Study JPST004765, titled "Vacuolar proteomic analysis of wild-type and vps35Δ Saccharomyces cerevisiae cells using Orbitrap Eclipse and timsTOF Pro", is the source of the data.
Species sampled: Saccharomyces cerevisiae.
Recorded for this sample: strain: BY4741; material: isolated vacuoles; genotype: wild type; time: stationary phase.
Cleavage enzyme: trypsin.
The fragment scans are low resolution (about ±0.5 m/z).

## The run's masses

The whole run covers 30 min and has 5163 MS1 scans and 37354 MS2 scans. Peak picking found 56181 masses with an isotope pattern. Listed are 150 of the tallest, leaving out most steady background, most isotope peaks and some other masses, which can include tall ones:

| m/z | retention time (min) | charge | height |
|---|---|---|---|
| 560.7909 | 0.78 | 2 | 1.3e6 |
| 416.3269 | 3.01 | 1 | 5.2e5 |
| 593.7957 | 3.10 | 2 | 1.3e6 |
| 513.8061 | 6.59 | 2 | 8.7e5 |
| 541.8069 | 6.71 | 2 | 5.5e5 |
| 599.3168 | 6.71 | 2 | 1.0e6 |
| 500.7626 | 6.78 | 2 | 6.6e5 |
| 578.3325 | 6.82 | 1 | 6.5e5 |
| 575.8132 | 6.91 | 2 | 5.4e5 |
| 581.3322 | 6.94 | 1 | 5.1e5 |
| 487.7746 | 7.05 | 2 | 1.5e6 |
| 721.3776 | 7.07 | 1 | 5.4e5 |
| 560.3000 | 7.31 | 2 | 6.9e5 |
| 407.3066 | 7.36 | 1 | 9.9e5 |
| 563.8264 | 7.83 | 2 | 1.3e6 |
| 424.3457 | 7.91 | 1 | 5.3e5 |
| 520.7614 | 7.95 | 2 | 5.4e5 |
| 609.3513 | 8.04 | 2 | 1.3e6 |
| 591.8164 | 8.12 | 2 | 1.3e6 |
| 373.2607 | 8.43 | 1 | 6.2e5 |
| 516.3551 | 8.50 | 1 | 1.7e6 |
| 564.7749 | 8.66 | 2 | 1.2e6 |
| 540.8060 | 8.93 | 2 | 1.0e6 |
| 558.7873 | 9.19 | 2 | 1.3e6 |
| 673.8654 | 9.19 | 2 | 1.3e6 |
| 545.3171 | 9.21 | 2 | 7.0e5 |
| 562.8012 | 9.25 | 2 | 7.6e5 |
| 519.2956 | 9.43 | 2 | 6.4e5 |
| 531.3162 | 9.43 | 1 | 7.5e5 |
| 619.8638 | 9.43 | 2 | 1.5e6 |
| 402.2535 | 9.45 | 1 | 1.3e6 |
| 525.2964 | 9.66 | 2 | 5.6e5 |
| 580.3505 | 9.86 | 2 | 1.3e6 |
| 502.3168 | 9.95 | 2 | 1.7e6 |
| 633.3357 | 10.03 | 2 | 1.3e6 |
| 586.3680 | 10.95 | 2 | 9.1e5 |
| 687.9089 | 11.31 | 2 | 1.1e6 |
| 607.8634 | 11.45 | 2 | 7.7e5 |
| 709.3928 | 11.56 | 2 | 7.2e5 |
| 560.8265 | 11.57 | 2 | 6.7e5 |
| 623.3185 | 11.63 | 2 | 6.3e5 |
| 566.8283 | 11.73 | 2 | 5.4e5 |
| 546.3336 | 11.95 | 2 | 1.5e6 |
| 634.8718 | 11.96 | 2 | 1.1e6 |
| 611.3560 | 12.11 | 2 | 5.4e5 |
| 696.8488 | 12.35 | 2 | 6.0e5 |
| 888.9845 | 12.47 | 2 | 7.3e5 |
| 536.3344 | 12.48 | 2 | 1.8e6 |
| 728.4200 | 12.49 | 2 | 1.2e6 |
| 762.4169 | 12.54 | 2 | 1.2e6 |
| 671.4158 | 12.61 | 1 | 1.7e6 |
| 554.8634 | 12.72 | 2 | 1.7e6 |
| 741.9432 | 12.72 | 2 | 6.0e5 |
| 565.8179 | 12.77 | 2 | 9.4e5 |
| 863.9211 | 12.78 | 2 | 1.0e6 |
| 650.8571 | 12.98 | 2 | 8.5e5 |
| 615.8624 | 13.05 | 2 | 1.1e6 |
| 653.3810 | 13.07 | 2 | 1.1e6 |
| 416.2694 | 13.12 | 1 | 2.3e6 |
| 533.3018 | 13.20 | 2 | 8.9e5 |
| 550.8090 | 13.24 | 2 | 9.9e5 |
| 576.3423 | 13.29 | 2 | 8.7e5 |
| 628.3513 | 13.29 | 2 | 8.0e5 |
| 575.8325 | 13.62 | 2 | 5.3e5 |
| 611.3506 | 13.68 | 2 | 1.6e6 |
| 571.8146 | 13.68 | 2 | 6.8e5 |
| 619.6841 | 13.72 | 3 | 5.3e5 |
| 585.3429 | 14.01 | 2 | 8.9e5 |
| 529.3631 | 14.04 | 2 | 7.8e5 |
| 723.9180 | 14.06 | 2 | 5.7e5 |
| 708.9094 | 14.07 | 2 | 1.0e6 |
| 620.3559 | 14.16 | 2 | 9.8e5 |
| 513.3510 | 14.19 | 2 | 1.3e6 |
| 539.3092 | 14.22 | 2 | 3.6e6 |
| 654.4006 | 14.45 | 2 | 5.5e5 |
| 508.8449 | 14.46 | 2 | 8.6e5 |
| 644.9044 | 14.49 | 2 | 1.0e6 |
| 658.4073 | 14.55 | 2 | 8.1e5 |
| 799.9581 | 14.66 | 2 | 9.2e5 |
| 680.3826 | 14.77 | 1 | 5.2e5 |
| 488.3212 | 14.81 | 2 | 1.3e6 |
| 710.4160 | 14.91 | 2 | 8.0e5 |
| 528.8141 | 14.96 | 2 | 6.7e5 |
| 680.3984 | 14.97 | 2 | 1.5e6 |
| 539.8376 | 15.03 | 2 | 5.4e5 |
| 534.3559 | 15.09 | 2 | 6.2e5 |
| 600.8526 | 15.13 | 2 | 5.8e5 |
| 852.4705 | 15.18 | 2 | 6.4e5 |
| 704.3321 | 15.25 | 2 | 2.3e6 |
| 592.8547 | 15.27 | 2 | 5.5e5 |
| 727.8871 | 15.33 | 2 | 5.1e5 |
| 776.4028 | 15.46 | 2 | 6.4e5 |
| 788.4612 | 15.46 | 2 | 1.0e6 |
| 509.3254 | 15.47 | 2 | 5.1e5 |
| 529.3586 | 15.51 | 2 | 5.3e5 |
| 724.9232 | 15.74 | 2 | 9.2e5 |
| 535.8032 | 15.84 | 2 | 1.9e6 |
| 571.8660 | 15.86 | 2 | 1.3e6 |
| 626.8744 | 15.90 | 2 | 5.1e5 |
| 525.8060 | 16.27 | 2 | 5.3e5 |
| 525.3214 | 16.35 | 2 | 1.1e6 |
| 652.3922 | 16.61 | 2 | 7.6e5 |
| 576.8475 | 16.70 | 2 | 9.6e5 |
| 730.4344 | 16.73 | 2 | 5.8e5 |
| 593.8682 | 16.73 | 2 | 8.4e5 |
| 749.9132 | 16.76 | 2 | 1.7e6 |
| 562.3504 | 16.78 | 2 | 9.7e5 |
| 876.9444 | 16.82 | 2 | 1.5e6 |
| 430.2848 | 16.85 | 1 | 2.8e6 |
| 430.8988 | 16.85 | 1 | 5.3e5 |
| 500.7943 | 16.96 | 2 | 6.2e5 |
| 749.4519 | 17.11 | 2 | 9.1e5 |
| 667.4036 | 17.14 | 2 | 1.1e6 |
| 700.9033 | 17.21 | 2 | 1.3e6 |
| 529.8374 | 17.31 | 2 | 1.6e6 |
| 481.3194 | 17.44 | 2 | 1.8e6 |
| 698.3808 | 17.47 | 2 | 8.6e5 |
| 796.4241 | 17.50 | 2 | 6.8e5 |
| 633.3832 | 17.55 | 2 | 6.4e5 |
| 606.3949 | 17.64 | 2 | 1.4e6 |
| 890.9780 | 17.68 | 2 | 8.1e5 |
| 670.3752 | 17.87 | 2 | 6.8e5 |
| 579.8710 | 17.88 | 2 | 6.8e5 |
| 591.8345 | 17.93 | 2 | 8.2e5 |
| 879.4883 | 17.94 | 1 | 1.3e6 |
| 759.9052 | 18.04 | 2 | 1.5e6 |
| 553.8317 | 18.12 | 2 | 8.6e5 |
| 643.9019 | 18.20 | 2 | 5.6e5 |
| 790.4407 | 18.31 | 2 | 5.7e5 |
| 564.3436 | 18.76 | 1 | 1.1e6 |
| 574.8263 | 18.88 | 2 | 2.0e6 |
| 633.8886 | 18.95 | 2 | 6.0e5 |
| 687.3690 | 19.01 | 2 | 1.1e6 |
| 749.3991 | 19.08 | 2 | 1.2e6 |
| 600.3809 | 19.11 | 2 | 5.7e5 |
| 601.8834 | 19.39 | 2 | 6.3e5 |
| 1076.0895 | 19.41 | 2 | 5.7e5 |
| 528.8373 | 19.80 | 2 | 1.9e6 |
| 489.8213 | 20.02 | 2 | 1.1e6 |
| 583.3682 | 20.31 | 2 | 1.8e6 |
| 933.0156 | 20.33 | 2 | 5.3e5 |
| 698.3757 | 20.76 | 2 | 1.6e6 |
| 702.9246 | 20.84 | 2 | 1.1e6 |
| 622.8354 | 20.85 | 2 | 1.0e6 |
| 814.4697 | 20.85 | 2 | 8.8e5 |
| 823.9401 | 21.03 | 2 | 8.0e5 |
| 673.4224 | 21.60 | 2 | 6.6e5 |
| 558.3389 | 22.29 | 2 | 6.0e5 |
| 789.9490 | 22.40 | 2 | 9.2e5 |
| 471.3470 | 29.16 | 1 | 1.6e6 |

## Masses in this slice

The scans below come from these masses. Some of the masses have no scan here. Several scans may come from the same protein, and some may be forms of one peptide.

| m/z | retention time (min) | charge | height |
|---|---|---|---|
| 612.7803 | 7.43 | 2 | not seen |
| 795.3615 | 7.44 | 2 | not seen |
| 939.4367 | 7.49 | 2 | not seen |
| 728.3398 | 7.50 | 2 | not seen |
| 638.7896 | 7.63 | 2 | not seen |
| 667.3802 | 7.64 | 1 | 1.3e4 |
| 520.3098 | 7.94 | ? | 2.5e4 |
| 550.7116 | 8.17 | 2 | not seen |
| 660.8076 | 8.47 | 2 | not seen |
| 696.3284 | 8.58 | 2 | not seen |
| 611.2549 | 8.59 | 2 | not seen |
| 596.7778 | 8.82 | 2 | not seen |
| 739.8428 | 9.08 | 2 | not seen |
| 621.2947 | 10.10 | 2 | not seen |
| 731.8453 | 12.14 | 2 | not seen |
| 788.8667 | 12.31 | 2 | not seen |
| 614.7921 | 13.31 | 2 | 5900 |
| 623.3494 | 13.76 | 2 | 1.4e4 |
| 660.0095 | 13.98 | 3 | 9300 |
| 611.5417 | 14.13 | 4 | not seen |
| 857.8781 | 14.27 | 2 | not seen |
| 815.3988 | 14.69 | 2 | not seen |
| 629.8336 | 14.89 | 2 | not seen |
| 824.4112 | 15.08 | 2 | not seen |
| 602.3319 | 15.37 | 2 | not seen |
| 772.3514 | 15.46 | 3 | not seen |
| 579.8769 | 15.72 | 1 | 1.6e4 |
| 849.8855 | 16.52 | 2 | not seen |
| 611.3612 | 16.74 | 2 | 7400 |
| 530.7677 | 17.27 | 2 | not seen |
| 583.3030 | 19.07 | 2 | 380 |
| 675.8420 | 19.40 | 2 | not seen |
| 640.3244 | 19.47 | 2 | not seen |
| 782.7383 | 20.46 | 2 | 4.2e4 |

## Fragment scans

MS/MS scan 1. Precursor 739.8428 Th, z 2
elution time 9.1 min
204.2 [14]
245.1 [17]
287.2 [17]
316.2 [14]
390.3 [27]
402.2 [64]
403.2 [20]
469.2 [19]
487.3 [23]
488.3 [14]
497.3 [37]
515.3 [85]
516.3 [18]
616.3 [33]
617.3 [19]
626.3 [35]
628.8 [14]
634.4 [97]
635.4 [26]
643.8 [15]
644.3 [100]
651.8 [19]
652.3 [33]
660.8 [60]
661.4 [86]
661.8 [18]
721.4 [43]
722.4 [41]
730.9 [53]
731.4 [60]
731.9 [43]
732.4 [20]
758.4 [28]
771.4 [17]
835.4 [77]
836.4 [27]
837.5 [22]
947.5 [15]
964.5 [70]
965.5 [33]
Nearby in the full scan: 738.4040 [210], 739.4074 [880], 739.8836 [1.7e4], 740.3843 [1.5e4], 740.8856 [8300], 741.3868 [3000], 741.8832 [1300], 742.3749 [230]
Hits:
1) SAQDLENSPM[+15.9949]SVGK (prob. 99%)
From: Protein CCC1 (CCC1, P47818)
Annotation: y2 = 204.2, b3 = 287.2, y4 = 390.3, b4 = 402.2, b4 isotope = 403.2, a5 = 487.3, b5-H2O = 497.3, b5 = 515.3, b5 isotope = 516.3, a6 or y6-H2O = 616.3, b6-H2O = 626.3, y6 = 634.4, y6 isotope = 635.4, b6 = 644.3, y12-H2O 2+ = 651.8, y12 2+ = 660.8, y7 = 721.4, precursor-H2O 2+ = 730.9, b7 = 758.4, y8 = 835.4, y8 isotope = 836.4, y9-NH3 = 947.5, y9 = 964.5, y9 isotope = 965.5

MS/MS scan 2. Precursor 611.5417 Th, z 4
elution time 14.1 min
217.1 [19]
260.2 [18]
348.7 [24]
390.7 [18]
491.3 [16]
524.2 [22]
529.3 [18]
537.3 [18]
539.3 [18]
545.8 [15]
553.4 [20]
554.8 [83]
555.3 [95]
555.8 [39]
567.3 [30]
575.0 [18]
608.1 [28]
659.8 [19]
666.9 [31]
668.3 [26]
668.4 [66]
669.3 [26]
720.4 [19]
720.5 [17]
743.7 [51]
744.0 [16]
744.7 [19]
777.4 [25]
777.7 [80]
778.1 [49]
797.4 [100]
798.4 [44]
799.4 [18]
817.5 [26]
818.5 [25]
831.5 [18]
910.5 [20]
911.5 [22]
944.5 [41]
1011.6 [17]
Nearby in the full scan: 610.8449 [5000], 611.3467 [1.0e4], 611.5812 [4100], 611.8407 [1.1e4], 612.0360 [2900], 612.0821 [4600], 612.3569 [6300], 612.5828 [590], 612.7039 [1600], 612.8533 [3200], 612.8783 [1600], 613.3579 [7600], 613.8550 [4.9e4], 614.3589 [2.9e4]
Hits:
1) LTQSHFVDEYDPTIEDSYRK (prob. 99%)
From: Ras-like protein 2 (RAS2, P01120)
Annotation: b9 2+ = 529.3, a5 = 539.3, y4 = 553.4, y9 2+ = 554.8, b5 = 567.3, y5 = 668.4, y5 isotope = 669.3, y18 3+ = 743.7, y19 3+ = 777.7, y6 = 797.4, y6 isotope = 798.4, y7 = 910.5, b8-NH3 = 911.5, y8 = 1011.6

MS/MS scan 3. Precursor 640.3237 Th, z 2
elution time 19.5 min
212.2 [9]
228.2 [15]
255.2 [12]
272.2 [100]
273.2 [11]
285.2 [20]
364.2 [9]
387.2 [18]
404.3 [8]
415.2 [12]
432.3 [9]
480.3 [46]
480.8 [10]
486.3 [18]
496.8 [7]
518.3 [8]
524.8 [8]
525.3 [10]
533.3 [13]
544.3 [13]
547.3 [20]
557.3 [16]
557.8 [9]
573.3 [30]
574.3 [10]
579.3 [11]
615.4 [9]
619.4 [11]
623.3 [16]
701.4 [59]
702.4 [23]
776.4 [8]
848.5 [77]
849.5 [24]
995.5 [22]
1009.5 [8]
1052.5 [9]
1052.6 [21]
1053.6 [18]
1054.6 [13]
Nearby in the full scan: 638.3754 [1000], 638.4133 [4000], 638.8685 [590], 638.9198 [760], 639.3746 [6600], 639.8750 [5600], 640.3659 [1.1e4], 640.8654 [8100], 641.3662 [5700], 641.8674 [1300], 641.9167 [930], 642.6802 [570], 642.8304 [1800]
Hits:
1) NLGFFQSVDPR (prob. 99%)
From: Protein CCC1 (CCC1, P47818)
Annotation: b2 = 228.2, y2-NH3 = 255.2, y2 = 272.2, b3 = 285.2, y3 = 387.2, a4 = 404.3, b4-NH3 = 415.2, b4 = 432.3, y4 = 486.3, y5 = 573.3, y5 isotope = 574.3, b5 = 579.3, y6 = 701.4, y6 isotope = 702.4, b7-H2O = 776.4, y7 = 848.5, y7 isotope = 849.5, y8 = 995.5, y9 = 1052.6, y9 isotope = 1053.6

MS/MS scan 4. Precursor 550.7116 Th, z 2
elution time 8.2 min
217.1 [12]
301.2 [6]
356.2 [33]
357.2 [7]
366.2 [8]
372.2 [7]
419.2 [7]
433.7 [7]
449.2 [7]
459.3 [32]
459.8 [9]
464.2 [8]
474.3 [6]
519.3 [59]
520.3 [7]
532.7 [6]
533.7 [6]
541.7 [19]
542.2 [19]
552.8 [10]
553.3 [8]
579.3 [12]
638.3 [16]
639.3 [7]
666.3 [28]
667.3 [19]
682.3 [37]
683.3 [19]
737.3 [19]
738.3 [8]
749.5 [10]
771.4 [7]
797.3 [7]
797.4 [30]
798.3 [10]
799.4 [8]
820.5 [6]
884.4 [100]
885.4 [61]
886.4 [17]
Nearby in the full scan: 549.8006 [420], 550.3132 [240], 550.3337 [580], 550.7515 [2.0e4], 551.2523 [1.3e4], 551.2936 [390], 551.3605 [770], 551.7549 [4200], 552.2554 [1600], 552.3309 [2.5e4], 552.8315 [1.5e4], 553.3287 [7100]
Hits:
1) SESDYYHAE (prob. 99%)
From: Protein CCC1 (CCC1, P47818)
Annotation: b2 = 217.1, y3 = 356.2, y3 isotope = 357.2, b4 = 419.2, y7-H2O 2+ = 433.7, y4 = 519.3, y4 isotope = 520.3, precursor-H2O 2+ = 541.7, y5 = 682.3, y5 isotope = 683.3, y6 = 797.4, y6 isotope = 798.3, y7 = 884.4, y7 isotope = 885.4

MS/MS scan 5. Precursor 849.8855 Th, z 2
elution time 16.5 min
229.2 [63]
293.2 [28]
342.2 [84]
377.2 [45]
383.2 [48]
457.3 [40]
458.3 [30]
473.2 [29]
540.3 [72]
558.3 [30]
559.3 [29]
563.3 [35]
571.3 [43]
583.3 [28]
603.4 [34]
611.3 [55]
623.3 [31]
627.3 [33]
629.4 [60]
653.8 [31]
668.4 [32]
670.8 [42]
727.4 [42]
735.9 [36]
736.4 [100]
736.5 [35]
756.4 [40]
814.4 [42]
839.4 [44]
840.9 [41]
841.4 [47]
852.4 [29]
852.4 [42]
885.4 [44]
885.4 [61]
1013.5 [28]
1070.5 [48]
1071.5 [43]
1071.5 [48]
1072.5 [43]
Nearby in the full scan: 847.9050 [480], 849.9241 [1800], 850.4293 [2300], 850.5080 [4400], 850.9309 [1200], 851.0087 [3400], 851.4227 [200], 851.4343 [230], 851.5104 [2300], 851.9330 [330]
Hits:
1) DILDTAGQEEYSAMR (prob. 99%)
From: Ras-like protein 2 (RAS2, P01120) (or a close relative)
Annotation: b2 = 229.2, b3 = 342.2, y3 = 377.2, b4 = 457.3, b5-H2O = 540.3, b5 = 558.3, y10 2+ = 571.3, b6-H2O = 611.3, y5 = 627.3, b6 = 629.4, b7-H2O = 668.4, y13 2+ = 735.9, y6 = 756.4, b8 = 814.4, precursor-H2O 2+ = 840.9, y7 = 885.4, y8 = 1013.5, y9 = 1070.5

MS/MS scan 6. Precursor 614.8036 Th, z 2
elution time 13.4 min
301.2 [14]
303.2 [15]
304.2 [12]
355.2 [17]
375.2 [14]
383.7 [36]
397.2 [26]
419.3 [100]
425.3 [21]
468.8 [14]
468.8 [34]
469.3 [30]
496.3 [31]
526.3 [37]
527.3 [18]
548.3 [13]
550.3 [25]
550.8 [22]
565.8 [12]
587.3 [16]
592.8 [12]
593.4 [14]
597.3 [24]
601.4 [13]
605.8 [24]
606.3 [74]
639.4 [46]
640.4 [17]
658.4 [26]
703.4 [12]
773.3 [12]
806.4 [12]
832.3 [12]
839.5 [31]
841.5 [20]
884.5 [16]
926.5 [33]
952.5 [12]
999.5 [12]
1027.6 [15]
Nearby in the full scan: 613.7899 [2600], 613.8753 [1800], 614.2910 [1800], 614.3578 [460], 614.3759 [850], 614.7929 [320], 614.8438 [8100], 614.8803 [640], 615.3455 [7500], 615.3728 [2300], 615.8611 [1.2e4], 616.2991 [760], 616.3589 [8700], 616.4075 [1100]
Hits:
1) SNTSSILESYK (prob. 99%)
From: Glutamine sensor PIB2 (PIB2, P53191)
Annotation: b3 = 303.2, y3 = 397.2, y4 = 526.3, y4 isotope = 527.3, precursor-H2O 2+ = 605.8, y5 = 639.4, y5 isotope = 640.4, b7 = 703.4, b8 = 832.3, y7 = 839.5, y8 = 926.5, y9 = 1027.6

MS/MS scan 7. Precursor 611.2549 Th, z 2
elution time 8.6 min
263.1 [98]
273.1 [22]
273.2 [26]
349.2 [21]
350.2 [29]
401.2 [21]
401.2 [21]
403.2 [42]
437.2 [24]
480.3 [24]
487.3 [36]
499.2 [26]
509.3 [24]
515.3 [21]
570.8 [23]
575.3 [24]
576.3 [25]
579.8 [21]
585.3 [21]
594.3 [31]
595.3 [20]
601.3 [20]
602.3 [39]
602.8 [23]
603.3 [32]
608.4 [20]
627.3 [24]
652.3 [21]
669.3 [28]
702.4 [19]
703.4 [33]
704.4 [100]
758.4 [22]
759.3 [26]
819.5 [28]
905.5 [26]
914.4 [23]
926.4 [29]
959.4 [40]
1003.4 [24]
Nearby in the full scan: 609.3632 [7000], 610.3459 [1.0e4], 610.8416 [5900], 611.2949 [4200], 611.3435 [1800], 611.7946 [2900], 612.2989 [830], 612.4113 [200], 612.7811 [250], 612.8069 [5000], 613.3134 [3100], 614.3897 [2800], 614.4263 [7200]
Hits:
1) NSAQDLENSPM[+15.9949] (prob. 99%)
From: Protein CCC1 (CCC1, P47818)
Annotation: y2 = 263.1, b3 = 273.2, y3 = 350.2, b4 = 401.2, b5-NH3 = 499.2, y5-H2O = 575.3, y5-NH3 = 576.3, precursor-H2O 2+ = 602.3, b7 = 758.4, b9 = 959.4, y9-NH3 = 1003.4

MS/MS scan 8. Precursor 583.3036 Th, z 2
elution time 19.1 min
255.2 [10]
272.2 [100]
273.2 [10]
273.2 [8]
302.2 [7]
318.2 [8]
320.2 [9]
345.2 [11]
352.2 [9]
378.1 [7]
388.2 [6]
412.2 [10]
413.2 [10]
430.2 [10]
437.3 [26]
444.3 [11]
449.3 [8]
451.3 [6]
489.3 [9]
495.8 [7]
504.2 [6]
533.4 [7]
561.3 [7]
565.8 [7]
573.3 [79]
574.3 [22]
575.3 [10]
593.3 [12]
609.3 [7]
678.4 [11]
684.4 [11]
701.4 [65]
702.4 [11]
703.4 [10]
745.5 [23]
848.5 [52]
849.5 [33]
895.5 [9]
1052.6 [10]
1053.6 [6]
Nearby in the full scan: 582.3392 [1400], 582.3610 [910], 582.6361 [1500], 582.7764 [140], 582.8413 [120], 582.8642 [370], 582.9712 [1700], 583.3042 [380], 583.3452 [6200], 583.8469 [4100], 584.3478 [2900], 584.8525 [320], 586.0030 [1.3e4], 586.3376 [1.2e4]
Against scan 3, the neutral mass is about 114.04 Da lighter. Recurring here: scan 3's y2, y5, y6, y7 and y9. Shifted by that mass: that scan's b4 to 318.2 (b3 here).
Hits:
1) LGFFQSVDPR (prob. 99%)
From: Protein CCC1 (CCC1, P47818)
Annotation: y2-NH3 = 255.2, y2 = 272.2, b3 = 318.2, a4 = 437.3, y8-H2O 2+ = 489.3, y5 = 573.3, b5 = 593.3, y6-NH3 = 684.4, y6 = 701.4, y6 isotope = 702.4, y7 = 848.5, y7 isotope = 849.5, y9 = 1052.6, y9 isotope = 1053.6

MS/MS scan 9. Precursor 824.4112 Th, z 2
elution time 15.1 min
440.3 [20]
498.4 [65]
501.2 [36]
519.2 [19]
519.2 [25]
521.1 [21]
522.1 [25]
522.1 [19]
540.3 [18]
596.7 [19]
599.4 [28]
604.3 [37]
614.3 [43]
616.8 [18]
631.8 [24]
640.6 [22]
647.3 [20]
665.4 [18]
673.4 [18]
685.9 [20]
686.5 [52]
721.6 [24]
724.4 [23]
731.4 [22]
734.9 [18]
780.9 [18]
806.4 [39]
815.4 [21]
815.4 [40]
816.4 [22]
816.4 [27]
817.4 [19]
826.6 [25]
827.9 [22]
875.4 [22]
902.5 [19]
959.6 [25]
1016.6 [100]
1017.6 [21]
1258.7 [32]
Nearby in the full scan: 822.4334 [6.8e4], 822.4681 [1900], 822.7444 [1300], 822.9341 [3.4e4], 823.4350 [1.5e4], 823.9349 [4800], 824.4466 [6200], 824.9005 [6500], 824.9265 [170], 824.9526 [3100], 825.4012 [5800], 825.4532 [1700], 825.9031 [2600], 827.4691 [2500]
Hits:
1) SGGTSELGGSESTPLLR (prob. 99%)
From: Protein CCC1 (CCC1, P47818)
Annotation: y4 = 498.4, b6-H2O = 501.2, b6 = 519.2, y5 = 599.4, a7 = 604.3, b7-H2O = 614.3, y13 2+ = 673.4, y6 = 686.5, y16 2+ = 780.9, y8 = 902.5, y9 = 959.6, y10 = 1016.6, y10 isotope = 1017.6, y12 = 1258.7

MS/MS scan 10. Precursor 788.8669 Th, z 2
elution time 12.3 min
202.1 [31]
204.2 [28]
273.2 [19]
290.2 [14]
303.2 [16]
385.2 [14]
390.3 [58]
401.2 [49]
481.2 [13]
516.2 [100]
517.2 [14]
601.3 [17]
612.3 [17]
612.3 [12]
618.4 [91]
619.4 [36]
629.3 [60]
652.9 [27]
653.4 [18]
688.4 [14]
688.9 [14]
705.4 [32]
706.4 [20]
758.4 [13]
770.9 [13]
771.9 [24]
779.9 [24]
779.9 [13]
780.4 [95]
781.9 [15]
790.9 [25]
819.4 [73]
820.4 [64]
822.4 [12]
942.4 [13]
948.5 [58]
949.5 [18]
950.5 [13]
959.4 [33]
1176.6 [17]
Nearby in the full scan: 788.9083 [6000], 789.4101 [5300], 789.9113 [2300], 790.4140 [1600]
Against scan 1, the neutral mass is about 98.05 Da heavier. Shared peaks include scan 1's y2 and y4. Shifted by that mass: scan 1's y7 to 819.4 (y8 here).
Hits:
1) NSAQDLENSPMSVGK (prob. 99%)
From: Protein CCC1 (CCC1, P47818)
Annotation: b2 = 202.1, y2 = 204.2, b3 = 273.2, y3 = 303.2, y4 = 390.3, b4 = 401.2, b5 = 516.2, b5 isotope = 517.2, a6 or y6-NH3 = 601.3, b6-NH3 = 612.3, y6 = 618.4, y6 isotope = 619.4, b6 = 629.3, y12 2+ = 652.9, y7-NH3 or y13 2+ = 688.4, y7 = 705.4, b7 = 758.4, precursor-H2O 2+ = 779.9, y8 = 819.4, b9-NH3 = 942.4, y9 = 948.5, y9 isotope = 949.5, b9 = 959.4, y11 = 1176.6

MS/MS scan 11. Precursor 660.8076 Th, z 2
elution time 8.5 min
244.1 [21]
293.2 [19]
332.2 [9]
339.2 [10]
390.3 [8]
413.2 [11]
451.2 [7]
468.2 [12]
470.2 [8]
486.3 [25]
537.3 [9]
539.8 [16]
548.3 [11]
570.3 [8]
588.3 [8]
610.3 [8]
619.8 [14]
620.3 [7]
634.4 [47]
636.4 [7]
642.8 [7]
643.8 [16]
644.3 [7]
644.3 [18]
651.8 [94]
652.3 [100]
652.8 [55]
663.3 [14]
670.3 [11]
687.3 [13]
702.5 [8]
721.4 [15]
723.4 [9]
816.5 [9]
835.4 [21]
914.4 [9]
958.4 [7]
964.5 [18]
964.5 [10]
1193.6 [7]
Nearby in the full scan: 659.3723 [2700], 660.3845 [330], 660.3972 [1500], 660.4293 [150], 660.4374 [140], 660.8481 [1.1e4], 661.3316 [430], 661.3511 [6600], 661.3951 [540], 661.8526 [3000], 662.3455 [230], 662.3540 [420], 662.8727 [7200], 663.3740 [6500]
Relative to scan 1, this peptide measures about 158.07 Da lighter. Recurring here: that scan's y4, y6, y7, y8 and y9. Moved by the same mass: that scan's b4 to 244.1 (b2 here), b6 to 486.3 (b4 here).
Hits:
1) QDLENSPM[+15.9949]SVGK (prob. 99%)
From: Protein CCC1 (CCC1, P47818)
Annotation: b2 = 244.1, b3-H2O = 339.2, y4 = 390.3, b4-H2O = 468.2, b4 = 486.3, y5 = 537.3, y6 = 634.4, precursor-H2O 2+ = 651.8, b6-NH3 = 670.3, b6 = 687.3, y7 = 721.4, y8 = 835.4, b8-NH3 = 914.4, y9 = 964.5

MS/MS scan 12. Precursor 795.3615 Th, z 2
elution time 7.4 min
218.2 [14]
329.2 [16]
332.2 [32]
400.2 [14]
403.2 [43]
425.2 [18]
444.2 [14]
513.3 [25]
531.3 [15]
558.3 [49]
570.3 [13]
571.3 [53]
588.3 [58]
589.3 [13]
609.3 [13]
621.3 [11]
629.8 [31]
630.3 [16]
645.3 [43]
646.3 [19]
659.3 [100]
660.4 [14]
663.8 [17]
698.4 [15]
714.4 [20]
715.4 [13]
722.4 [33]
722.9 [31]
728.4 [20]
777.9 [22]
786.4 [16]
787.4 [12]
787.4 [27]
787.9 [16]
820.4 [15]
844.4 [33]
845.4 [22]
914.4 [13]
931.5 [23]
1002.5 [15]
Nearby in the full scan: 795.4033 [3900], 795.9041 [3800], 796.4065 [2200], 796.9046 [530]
Hits:
1) TNIDNSTGQAGQANAQ (prob. 99%)
From: Ras-like protein 2 (RAS2, P01120)
Annotation: y2 = 218.2, b3 = 329.2, y3 = 332.2, y4 = 403.2, b4 = 444.2, y5-H2O = 513.3, y5 = 531.3, b5 = 558.3, y6-H2O = 570.3, y6-NH3 = 571.3, y6 = 588.3, y6 isotope = 589.3, b6 = 645.3, b6 isotope = 646.3, y7 = 659.3, y7 isotope = 660.4, b7-H2O = 728.4, y8 = 787.4, y9 = 844.4, y9 isotope = 845.4, b9-NH3 = 914.4, b9 = 931.5, b10 = 1002.5

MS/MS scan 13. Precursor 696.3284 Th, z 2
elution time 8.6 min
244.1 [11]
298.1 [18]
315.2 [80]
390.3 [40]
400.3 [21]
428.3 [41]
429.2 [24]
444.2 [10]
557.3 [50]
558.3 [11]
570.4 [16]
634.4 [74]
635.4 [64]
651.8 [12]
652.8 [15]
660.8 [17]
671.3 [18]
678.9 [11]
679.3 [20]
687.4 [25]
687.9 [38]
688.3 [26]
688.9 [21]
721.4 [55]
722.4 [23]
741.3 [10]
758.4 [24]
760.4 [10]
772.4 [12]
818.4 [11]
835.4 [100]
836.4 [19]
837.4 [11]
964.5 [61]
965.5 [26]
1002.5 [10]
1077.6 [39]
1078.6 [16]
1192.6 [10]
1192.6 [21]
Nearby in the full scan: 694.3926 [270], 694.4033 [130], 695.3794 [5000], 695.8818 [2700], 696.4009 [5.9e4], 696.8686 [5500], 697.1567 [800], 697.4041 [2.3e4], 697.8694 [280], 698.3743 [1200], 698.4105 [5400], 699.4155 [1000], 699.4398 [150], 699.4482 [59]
Against scan 11, the neutral mass is about 71.04 Da heavier. Recurring here: that scan's y4, y6, y7, y8 and y9. Moved by the same mass: that scan's b2 to 315.2 (b3 here), b4 to 557.3 (b5 here), b6 to 758.4 (b7 here).
Hits:
1) AQDLENSPM[+15.9949]SVGK (prob. 99%)
From: Protein CCC1 (CCC1, P47818)
Annotation: b3-NH3 = 298.1, b3 = 315.2, y4 = 390.3, a4 = 400.3, b4 = 428.3, b5 = 557.3, b5 isotope = 558.3, y6 = 634.4, y12-H2O 2+ = 651.8, y12 2+ = 660.8, b6 = 671.3, precursor-H2O 2+ = 687.4, y7 = 721.4, y7 isotope = 722.4, b7-NH3 = 741.3, b7 = 758.4, y8-NH3 = 818.4, y8 = 835.4, y8 isotope = 836.4, y9 = 964.5, y9 isotope = 965.5, b9 = 1002.5, y10 = 1077.6, y10 isotope = 1078.6, y11 = 1192.6

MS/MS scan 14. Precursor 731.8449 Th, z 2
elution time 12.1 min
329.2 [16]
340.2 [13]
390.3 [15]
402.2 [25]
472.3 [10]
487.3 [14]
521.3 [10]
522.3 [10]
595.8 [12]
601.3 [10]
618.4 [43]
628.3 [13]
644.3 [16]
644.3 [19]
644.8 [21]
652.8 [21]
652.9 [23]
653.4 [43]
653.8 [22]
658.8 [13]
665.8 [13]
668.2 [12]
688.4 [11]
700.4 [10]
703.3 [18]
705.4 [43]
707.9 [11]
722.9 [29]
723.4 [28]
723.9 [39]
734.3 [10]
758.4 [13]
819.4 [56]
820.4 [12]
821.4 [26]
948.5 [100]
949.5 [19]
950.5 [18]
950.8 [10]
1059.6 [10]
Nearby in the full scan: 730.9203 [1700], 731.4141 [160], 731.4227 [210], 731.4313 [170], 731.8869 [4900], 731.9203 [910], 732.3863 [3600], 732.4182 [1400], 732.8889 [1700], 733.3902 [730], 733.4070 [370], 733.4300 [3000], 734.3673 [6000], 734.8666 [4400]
Against scan 1, the neutral mass is about 16.00 Da lighter. Recurring here: that scan's b4, b6, b7 and y4. Shifted by that mass, divided by the ion's charge: scan 1's y6 to 618.4, y7 to 705.4, y8 to 819.4, y9 to 948.5, y12 2+ to 652.9.
Hits:
1) SAQDLENSPMSVGK (prob. 99%)
From: Protein CCC1 (CCC1, P47818)
Annotation: y4 = 390.3, b4 = 402.2, a5 = 487.3, y5 = 521.3, y6-NH3 = 601.3, y6 = 618.4, b6 = 644.3, y12 2+ = 652.9, y7-NH3 or y13 2+ = 688.4, y7 = 705.4, precursor-H2O 2+ = 722.9, b7 = 758.4, y8 = 819.4, y8 isotope = 820.4, y9 = 948.5, y9 isotope = 949.5

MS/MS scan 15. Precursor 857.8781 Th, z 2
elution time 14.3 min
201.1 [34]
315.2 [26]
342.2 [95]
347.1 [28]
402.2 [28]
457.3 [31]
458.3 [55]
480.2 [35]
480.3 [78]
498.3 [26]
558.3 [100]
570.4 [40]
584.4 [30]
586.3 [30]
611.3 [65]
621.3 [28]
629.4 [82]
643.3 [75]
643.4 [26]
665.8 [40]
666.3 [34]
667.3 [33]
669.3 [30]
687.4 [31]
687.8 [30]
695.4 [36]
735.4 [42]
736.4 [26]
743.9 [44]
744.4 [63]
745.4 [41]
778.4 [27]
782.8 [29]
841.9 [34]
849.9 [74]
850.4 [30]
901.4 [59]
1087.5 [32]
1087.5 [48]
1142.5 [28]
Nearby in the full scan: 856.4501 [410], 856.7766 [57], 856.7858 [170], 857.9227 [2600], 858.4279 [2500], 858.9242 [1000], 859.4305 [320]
Relative to scan 5, the neutral mass is about 15.99 Da heavier. The peaks in common include that scan's b3, b4, b5 and b6. Shifted by that mass, divided by the ion's charge: scan 5's y5 to 643.3, y7 to 901.4, y13 2+ to 743.9.
Hits:
1) DILDTAGQEEYSAM[+15.9949]R (prob. 99%)
From: Ras-like protein 2 (RAS2, P01120) (or a close relative)
Annotation: a2 = 201.1, b3 = 342.2, b4 = 457.3, y4 = 480.3, b5 = 558.3, b6-H2O = 611.3, b6 = 629.4, y5 = 643.3, y12 2+ = 687.4, y13 2+ = 743.9, y7 = 901.4

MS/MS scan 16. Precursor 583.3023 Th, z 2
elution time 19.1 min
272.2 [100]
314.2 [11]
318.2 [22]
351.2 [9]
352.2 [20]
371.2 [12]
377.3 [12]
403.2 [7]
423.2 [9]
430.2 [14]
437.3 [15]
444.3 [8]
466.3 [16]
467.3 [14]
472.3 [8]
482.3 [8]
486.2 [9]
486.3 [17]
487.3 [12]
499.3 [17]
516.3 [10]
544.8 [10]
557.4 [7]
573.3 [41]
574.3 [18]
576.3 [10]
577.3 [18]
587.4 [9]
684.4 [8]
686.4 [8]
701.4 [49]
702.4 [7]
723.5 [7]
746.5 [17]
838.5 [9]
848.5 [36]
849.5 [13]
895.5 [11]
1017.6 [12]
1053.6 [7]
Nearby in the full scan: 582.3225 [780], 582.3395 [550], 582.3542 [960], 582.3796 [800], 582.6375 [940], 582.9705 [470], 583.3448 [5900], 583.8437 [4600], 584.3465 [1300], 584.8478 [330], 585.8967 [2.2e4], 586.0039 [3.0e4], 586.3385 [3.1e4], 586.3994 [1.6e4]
The same precursor as scan 8 and at about the same time. Recurring here: that scan's b3, y2, y5, y6 and y7.
Hits:
1) LGFFQSVDPR (prob. 99%)
From: Protein CCC1 (CCC1, P47818)
Annotation: y2 = 272.2, b3 = 318.2, y6 2+ = 351.2, a4 = 437.3, y4 = 486.3, y5 = 573.3, b5-NH3 = 576.3, y6-NH3 = 684.4, y6 = 701.4, y6 isotope = 702.4, y7 = 848.5, y7 isotope = 849.5

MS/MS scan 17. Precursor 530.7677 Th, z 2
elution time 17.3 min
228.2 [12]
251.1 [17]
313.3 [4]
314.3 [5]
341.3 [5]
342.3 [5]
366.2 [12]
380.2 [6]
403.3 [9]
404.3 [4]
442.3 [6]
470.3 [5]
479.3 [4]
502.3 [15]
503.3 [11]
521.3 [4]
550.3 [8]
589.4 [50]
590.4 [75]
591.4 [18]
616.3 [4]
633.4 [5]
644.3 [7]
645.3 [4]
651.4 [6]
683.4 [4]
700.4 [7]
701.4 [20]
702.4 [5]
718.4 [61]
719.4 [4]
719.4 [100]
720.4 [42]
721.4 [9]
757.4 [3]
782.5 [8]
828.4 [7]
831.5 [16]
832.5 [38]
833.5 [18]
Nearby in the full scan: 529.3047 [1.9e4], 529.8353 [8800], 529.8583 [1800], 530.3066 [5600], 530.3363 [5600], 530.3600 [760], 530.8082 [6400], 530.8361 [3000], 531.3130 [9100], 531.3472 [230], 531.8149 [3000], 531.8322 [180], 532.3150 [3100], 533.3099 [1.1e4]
Hits: unknown

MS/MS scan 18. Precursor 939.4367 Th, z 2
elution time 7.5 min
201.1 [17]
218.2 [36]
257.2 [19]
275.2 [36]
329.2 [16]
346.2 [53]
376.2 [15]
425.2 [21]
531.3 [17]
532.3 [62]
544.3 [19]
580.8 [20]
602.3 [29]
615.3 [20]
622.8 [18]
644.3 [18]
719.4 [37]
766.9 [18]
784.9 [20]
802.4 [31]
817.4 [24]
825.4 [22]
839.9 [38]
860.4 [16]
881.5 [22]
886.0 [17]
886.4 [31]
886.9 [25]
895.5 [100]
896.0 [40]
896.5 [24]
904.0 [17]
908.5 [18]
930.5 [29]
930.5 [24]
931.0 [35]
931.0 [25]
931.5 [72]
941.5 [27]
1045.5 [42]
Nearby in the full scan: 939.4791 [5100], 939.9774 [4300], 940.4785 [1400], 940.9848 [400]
Hits:
1) TQTDRTNIDNSTGQAGQA (prob. 90%)
From: Ras-like protein 2 (RAS2, P01120)
Annotation: y2-NH3 = 201.1, y2 = 218.2, y3-H2O = 257.2, y3 = 275.2, y4-NH3 = 329.2, y4 = 346.2, y6 = 531.3, b5 = 602.3, y7-NH3 = 615.3, y8 = 719.4, b14 2+ = 766.9, b15 2+ = 802.4, b7 = 817.4, b8 = 930.5, b9 = 1045.5

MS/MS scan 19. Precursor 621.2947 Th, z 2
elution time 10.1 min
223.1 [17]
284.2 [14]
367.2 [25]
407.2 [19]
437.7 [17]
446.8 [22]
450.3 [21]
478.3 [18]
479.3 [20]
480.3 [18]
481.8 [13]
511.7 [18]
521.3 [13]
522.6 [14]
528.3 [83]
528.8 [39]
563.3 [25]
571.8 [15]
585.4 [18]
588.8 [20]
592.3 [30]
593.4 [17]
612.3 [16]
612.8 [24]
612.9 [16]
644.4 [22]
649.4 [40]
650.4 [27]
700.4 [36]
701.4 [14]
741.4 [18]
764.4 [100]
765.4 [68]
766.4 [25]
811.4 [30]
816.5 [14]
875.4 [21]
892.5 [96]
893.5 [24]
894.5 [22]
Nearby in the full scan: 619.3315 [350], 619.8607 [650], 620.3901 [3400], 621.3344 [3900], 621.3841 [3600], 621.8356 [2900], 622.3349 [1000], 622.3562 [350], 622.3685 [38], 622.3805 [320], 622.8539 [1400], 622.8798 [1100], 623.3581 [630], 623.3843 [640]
Hits:
1) VSYQDGLNM[+15.9949]AK (prob. 99%)
From: Ras-like protein 2 (RAS2, P01120)
Annotation: y8 2+ = 446.8, a4 = 450.3, b4 = 478.3, y4 = 479.3, y9 2+ = 528.3, y10 2+ = 571.8, y5 = 592.3, precursor-H2O 2+ = 612.3, y6 = 649.4, y7 = 764.4, y8-NH3 = 875.4, y8 = 892.5, y8 isotope = 893.5

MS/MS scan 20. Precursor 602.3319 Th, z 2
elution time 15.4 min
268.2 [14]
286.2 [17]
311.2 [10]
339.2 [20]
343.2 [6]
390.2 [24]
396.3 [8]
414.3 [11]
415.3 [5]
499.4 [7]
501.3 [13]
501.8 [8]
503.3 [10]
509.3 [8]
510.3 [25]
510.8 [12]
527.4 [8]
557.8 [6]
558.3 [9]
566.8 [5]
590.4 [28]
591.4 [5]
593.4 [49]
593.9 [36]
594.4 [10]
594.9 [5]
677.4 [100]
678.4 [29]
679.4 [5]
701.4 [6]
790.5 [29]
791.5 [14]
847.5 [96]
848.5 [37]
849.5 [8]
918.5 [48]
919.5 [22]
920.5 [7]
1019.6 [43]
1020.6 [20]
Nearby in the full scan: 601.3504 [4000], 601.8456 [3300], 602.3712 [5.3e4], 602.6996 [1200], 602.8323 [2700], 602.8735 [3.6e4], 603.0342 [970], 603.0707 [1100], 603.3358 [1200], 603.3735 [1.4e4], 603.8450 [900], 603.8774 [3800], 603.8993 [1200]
Hits:
1) ALTAGLSSLGDAK (prob. 99%)
From: Protein CCC1 (CCC1, P47818)
Annotation: b3-H2O = 268.2, b3 = 286.2, b4-H2O = 339.2, y4 = 390.2, b5-H2O = 396.3, b5 = 414.3, a6 = 499.4, y11-H2O 2+ = 501.3, y5 = 503.3, b6-H2O = 509.3, y11 2+ or b6-NH3 = 510.3, b6 = 527.4, y12-H2O 2+ = 557.8, y12 2+ = 566.8, y6 = 590.4, y6 isotope = 591.4, precursor-H2O 2+ = 593.4, y7 = 677.4, y7 isotope = 678.4, b8 = 701.4, y8 = 790.5, y8 isotope = 791.5, y9 = 847.5, y9 isotope = 848.5, y10 = 918.5, y10 isotope = 919.5, y11 = 1019.6, y11 isotope = 1020.6

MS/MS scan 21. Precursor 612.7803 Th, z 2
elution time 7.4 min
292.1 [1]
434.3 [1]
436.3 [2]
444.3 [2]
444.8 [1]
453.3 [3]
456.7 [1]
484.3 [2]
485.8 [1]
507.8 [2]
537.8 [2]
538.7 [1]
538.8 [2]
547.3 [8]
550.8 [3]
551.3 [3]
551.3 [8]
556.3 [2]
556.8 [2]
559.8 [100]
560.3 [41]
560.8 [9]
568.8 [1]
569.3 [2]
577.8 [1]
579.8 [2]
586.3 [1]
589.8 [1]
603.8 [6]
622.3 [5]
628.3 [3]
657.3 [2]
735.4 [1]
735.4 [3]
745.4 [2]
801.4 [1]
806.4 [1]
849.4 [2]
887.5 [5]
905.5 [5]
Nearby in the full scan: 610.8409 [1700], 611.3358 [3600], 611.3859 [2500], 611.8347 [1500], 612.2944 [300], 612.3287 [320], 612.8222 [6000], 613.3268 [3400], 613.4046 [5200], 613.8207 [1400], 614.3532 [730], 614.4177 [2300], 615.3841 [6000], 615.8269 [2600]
Hits:
1) FSGNSTAPSNSR (prob. 80%)
2) something unlisted (prob. 20%)
From: a variant or close relative of Serine/threonine-protein kinase BUR1 (SGV1, P23293), if the peptide is right
Annotation: y5 = 560.3, precursor-H2O 2+ = 603.8

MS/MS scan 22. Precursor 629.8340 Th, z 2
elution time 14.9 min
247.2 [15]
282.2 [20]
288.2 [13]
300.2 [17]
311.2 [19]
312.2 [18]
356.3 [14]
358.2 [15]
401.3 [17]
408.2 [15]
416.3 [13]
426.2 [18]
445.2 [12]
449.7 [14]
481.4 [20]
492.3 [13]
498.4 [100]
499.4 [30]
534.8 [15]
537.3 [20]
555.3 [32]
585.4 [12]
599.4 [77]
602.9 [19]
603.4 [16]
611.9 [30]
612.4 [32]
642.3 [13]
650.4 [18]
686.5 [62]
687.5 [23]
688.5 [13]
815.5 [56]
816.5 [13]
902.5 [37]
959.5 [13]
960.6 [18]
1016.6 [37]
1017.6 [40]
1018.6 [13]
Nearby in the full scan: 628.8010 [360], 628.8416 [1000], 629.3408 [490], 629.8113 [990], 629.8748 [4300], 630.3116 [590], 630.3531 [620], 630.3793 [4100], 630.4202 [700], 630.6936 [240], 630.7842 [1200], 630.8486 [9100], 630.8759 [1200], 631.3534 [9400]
Compared with scan 9, this peptide measures about 389.15 Da lighter. Shared peaks include that scan's y4, y5, y6, y8, y9 and y10.
Hits:
1) ELGGSESTPLLR (prob. 99%)
From: Protein CCC1 (CCC1, P47818)
Annotation: b3-H2O = 282.2, y2 = 288.2, b3 = 300.2, y3 = 401.3, y7 2+ = 408.2, a5 = 416.3, b5-H2O = 426.2, y4-NH3 = 481.4, y4 = 498.4, y4 isotope = 499.4, b6-H2O = 555.3, y5 = 599.4, b7-H2O = 642.3, y6 = 686.5, y6 isotope = 687.5, y7 = 815.5, y7 isotope = 816.5, y8 = 902.5, y9 = 959.5, y10 = 1016.6

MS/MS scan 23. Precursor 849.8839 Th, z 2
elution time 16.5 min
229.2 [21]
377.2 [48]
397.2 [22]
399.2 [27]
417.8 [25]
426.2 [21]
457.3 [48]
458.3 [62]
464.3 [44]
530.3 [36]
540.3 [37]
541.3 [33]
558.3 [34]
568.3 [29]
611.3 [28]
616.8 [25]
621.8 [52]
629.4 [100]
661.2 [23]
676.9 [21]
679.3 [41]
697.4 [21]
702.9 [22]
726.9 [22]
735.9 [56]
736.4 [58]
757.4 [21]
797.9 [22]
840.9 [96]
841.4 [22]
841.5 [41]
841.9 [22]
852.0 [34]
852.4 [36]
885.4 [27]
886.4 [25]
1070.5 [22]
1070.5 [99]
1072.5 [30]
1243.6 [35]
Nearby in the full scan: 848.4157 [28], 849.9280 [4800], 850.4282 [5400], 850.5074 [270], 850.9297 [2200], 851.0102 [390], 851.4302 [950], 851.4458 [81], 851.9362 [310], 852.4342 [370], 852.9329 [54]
The same precursor as scan 5 and at about the same time. Recurring here: that scan's b2, b4, b5, b6, y3, y7, y9 and y13 2+.
Hits:
1) DILDTAGQEEYSAMR (prob. 99%)
From: Ras-like protein 2 (RAS2, P01120) (or a close relative)
Annotation: b2 = 229.2, y3 = 377.2, b4 = 457.3, y4 = 464.3, a5 = 530.3, b5-H2O = 540.3, b5 = 558.3, b6-H2O = 611.3, y11 2+ = 621.8, b6 = 629.4, y12 2+ = 679.3, y13-H2O 2+ = 726.9, y13 2+ = 735.9, precursor-H2O 2+ = 840.9, y7 = 885.4, y9 = 1070.5, b10 = 1072.5

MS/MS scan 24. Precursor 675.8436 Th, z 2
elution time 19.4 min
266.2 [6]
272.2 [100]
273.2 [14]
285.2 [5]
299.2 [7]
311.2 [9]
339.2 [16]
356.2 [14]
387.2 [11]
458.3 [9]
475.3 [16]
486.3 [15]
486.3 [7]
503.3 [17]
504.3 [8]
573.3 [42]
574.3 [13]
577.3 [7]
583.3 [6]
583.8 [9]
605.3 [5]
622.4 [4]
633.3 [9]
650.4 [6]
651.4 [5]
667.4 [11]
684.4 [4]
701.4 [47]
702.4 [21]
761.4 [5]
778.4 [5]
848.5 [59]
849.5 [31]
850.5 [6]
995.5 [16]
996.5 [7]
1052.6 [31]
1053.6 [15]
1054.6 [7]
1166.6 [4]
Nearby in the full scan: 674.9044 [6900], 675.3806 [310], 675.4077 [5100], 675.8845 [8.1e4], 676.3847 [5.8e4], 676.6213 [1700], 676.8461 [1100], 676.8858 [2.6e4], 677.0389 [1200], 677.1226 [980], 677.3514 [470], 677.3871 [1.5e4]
Relative to scan 3, this peptide measures about 71.04 Da heavier. The peaks in common include scan 3's y2, y3, y5, y6, y7, y8 and y9. Shifted by that mass: scan 3's b2 to 299.2 (b3 here), b3 to 356.2 (b4 here), b4 to 503.3 (b5 here), b5 to 650.4 (b6 here).
Hits:
1) ANLGFFQSVDPR (prob. 99%)
From: Protein CCC1 (CCC1, P47818)
Annotation: y2 = 272.2, b3 = 299.2, b4-NH3 = 339.2, b4 = 356.2, y3 = 387.2, a5 = 475.3, y4 or b5-NH3 = 486.3, b5 = 503.3, y5 = 573.3, y5 isotope = 574.3, y10 2+ = 583.3, a6 = 622.4, b6-NH3 = 633.3, b6 = 650.4, y6-NH3 = 684.4, y6 = 701.4, y6 isotope = 702.4, b7-NH3 = 761.4, b7 = 778.4, y7 = 848.5, y7 isotope = 849.5, y8 = 995.5, y8 isotope = 996.5, y9 = 1052.6, y9 isotope = 1053.6

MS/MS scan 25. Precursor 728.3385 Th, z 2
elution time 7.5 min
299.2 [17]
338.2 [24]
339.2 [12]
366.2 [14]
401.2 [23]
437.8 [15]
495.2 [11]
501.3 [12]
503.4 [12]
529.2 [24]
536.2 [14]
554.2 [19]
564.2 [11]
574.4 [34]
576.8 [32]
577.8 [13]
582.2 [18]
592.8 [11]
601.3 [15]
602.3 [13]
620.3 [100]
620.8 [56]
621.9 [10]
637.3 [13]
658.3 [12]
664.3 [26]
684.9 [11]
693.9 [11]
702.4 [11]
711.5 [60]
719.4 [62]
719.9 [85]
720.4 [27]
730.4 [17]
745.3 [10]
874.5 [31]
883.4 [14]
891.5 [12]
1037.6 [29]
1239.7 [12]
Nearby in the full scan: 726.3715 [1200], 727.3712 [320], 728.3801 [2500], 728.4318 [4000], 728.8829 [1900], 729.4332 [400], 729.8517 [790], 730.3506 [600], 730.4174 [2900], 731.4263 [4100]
Relative to scan 4, the neutral mass is about 355.25 Da heavier. Moved by the same mass: scan 4's y3 to 711.5 (y6 here), y4 to 874.5 (y7 here), y5 to 1037.6 (y8 here), y7 to 1239.7 (y10 here).
Hits:
1) SESDYYHAEVKK (prob. 99%)
From: Protein CCC1 (CCC1, P47818)
Annotation: b4-H2O = 401.2, y7 2+ = 437.8, y4 = 503.4, a5 = 554.2, b5-H2O = 564.2, y5 = 574.4, y9 2+ = 576.8, b5 = 582.2, y10 2+ = 620.3, y11 2+ = 684.9, y6 = 711.5, precursor-H2O 2+ = 719.4, b6 = 745.3, y7 = 874.5, y8 = 1037.6, y10 = 1239.7

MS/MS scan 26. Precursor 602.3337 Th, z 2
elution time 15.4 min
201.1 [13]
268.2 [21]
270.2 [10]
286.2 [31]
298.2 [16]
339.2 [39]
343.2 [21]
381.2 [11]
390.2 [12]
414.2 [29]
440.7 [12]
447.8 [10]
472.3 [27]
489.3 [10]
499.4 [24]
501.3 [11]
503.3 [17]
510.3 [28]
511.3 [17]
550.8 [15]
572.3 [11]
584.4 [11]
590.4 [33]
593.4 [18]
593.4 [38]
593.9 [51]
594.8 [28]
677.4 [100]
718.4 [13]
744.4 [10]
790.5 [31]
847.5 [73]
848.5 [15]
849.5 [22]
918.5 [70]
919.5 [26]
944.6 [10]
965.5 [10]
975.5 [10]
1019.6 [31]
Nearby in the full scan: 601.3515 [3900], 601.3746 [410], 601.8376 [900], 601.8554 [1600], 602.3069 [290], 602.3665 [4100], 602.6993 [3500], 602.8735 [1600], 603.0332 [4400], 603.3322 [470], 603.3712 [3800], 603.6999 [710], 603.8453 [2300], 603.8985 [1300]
Same precursor as scan 20 and at about the same time. Recurring here: scan 20's y4, y5, y6, y7, y8, y9, y10 and y11.
Hits:
1) ALTAGLSSLGDAK (prob. 99%)
From: Protein CCC1 (CCC1, P47818)
Annotation: y2-NH3 = 201.1, b3-H2O = 268.2, b3 = 286.2, b4-H2O or y7 2+ = 339.2, y4 = 390.2, b5 = 414.2, a6 = 499.4, y5 = 503.3, y11 2+ or b6-NH3 = 510.3, y6-H2O = 572.3, y6 = 590.4, precursor-H2O 2+ = 593.4, y7 = 677.4, y8 = 790.5, y9 = 847.5, y9 isotope = 848.5, y10 = 918.5, y10 isotope = 919.5, y11 = 1019.6

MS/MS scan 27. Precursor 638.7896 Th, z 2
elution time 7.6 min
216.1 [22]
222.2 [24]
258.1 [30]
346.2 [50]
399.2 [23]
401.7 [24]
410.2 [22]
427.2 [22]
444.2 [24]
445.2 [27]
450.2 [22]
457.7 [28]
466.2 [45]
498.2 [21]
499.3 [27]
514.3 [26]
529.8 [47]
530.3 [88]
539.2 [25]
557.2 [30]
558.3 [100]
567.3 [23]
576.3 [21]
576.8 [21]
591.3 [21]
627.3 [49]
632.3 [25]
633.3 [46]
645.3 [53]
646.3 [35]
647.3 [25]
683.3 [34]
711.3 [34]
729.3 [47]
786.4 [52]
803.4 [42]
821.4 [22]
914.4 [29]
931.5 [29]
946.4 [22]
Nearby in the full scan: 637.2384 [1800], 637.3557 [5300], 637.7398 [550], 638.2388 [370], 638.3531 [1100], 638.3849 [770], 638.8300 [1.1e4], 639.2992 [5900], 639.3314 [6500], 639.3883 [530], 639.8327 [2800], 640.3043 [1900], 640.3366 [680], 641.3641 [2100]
Against scan 12, the neutral mass is about 313.14 Da lighter. Recurring here: that scan's b4, b5, b6 and b9. Shifted by that mass: scan 12's y7 to 346.2 (y4 here).
Hits:
1) TNIDNSTGQAGQA (prob. 99%)
From: Ras-like protein 2 (RAS2, P01120)
Annotation: b2 = 216.1, y3-NH3 = 258.1, y4 = 346.2, b4-NH3 = 427.2, b4 = 444.2, y6-NH3 = 514.3, a5 = 530.3, b5 = 558.3, b6-H2O = 627.3, y7 = 632.3, b6 = 645.3, b7-NH3 = 729.3, b8-NH3 = 786.4, b8 = 803.4, b9-NH3 = 914.4, b9 = 931.5

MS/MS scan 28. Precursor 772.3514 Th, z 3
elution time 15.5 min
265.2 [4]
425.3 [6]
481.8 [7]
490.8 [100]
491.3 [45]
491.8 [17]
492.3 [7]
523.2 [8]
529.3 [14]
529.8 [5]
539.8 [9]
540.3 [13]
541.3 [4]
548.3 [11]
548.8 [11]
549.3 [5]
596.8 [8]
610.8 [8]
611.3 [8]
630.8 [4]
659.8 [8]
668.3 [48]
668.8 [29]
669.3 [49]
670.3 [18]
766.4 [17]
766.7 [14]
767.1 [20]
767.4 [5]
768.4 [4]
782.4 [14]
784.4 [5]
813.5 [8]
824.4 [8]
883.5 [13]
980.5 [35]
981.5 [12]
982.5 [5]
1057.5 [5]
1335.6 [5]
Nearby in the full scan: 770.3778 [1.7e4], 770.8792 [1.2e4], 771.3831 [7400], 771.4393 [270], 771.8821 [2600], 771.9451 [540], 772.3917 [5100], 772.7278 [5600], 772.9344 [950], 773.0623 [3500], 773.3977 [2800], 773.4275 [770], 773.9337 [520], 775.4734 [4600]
Compared with scan 2, this peptide measures about 128.11 Da lighter. The peaks in common include scan 2's b9 2+. Moved by the same mass: that scan's y4 to 425.3 (y3 here), y5 to 540.3 (y4 here), y6 to 669.3 (y5 here), y7 to 782.4 (y6 here), y8 to 883.5 (y7 here).
Hits:
1) LTQSHFVDEYDPTIEDSYR (prob. 99%)
From: Ras-like protein 2 (RAS2, P01120)
Annotation: y3 = 425.3, y8 2+ = 490.8, y4-NH3 = 523.2, b9 2+ = 529.3, y4 = 540.3, y4 isotope = 541.3, y9 2+ = 548.3, b10 2+ = 610.8, b11 2+ = 668.3, y5 = 669.3, y5 isotope = 670.3, precursor-H2O 3+ = 766.4, y6 = 782.4, b7 = 813.5, y7 = 883.5, y8 = 980.5, y8 isotope = 981.5, b9 = 1057.5, b11 = 1335.6

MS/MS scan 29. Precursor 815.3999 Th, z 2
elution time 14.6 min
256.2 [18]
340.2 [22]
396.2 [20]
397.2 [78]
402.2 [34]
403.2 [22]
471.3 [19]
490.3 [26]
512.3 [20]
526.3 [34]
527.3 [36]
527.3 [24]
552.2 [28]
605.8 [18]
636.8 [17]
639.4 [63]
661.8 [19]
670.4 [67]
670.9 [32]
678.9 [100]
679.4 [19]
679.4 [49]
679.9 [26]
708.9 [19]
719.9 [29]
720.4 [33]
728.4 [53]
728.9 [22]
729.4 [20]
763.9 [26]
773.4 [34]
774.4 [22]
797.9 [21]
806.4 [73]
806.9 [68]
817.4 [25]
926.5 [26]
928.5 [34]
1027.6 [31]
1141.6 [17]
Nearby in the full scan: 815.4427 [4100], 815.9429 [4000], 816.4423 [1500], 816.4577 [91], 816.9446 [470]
Compared with scan 6, this peptide measures about 401.19 Da heavier. Recurring here: scan 6's y3, y4, y5, y8 and y9.
Hits:
1) SSVQSNTSSILESYK (prob. 99%)
From: Glutamine sensor PIB2 (PIB2, P53191)
Annotation: b3-H2O = 256.2, y3 = 397.2, b4 = 402.2, b5-H2O = 471.3, y4 = 526.3, y11-H2O 2+ = 605.8, y5 = 639.4, y12 2+ = 678.9, y13 2+ = 728.4, b8-H2O = 773.4, precursor-H2O 2+ = 806.4, y8 = 926.5, y9 = 1027.6, y10 = 1141.6

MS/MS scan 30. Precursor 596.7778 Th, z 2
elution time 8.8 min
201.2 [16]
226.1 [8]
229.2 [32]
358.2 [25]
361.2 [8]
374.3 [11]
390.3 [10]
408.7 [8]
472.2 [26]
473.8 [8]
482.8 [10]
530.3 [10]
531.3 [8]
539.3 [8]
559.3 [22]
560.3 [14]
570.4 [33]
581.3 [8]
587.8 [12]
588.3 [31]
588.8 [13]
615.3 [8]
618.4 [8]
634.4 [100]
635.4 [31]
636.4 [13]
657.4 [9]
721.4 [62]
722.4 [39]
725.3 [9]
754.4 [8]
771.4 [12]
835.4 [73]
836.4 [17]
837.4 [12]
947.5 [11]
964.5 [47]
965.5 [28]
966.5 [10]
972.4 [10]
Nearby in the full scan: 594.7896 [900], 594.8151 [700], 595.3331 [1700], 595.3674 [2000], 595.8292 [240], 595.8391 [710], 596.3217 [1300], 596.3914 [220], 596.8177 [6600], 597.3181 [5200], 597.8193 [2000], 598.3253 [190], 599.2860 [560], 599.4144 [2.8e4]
Compared with scan 11, this peptide measures about 128.06 Da lighter. Recurring here: scan 11's y4, y6, y7, y8 and y9. Moved by the same mass: that scan's b4 to 358.2 (b3 here), b6 to 559.3 (b5 here).
Hits:
1) DLENSPM[+15.9949]SVGK (prob. 99%)
From: Protein CCC1 (CCC1, P47818)
Annotation: a2 = 201.2, b2 = 229.2, b3 = 358.2, y7 2+ = 361.2, y4 = 390.3, b4 = 472.2, y9-H2O 2+ = 473.8, y9 2+ = 482.8, y10-H2O 2+ = 530.3, y10 2+ = 539.3, b5 = 559.3, precursor-H2O 2+ = 587.8, y6 = 634.4, y6 isotope = 635.4, y7 = 721.4, y8 = 835.4, y8 isotope = 836.4, y9-NH3 = 947.5, y9 = 964.5, y9 isotope = 965.5, b9-NH3 = 972.4

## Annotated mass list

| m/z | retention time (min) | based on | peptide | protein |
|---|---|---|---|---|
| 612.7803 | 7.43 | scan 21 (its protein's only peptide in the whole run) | FSGNSTAPSNSR (uncertain) | a variant or close relative of SGV1, if the peptide is right (rests on one peptide) |
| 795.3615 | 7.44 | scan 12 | TNIDNSTGQAGQANAQ | RAS2 |
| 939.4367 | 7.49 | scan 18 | TQTDRTNIDNSTGQAGQA | RAS2 |
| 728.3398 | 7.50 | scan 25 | SESDYYHAEVKK | CCC1 |
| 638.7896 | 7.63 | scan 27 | TNIDNSTGQAGQA | RAS2 |
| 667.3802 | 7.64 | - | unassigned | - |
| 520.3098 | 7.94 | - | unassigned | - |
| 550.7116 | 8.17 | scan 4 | SESDYYHAE | CCC1 |
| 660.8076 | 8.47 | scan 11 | QDLENSPM[+15.9949]SVGK | CCC1 |
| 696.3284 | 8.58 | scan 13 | AQDLENSPM[+15.9949]SVGK | CCC1 |
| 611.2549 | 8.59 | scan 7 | NSAQDLENSPM[+15.9949] | CCC1 |
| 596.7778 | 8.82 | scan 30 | DLENSPM[+15.9949]SVGK | CCC1 |
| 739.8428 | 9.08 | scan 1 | SAQDLENSPM[+15.9949]SVGK | CCC1 |
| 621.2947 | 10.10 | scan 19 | VSYQDGLNM[+15.9949]AK | RAS2 |
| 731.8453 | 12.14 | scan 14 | SAQDLENSPMSVGK | CCC1 |
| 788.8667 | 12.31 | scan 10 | NSAQDLENSPMSVGK | CCC1 |
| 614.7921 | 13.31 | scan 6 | SNTSSILESYK | PIB2 |
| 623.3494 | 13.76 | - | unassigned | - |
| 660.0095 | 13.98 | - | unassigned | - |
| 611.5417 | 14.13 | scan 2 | LTQSHFVDEYDPTIEDSYRK | RAS2 |
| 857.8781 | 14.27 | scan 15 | DILDTAGQEEYSAM[+15.9949]R | RAS2 (or a close relative) |
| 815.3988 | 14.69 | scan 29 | SSVQSNTSSILESYK | PIB2 |
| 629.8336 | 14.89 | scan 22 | ELGGSESTPLLR | CCC1 |
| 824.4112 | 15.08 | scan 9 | SGGTSELGGSESTPLLR | CCC1 |
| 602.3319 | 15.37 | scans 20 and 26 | ALTAGLSSLGDAK | CCC1 |
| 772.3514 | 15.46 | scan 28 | LTQSHFVDEYDPTIEDSYR | RAS2 |
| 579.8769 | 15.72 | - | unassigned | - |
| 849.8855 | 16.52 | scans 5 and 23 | DILDTAGQEEYSAMR | RAS2 (or a close relative) |
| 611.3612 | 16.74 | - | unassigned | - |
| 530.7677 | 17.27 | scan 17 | unassigned | - |
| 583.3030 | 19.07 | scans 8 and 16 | LGFFQSVDPR | CCC1 |
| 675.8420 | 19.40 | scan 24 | ANLGFFQSVDPR | CCC1 |
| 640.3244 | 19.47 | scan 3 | NLGFFQSVDPR | CCC1 |
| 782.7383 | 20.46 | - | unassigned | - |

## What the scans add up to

- Scans 1, 3, 4, 7, 8, 9, 10, 11, 13, 14, 16, 20, 22, 24, 25, 26 and 30: 14 peptides of Protein CCC1 (CCC1, P47818). These scans cover residues 20-36, 60-74, 88-99, 117-129 and 156-167 of its 322 residues.
- Scans 2, 5, 12, 15, 18, 19, 23, 27 and 28: 7 peptides of Ras-like protein 2 (RAS2, P01120). These scans cover residues 30-49, 61-75, 133-143 and 252-272 of its 322 residues. 1 of the peptides could also come from a close relative.
- Scans 6 and 29: 2 peptides of Glutamine sensor PIB2 (PIB2, P53191). These scans cover residues 395-409 of its 635 residues.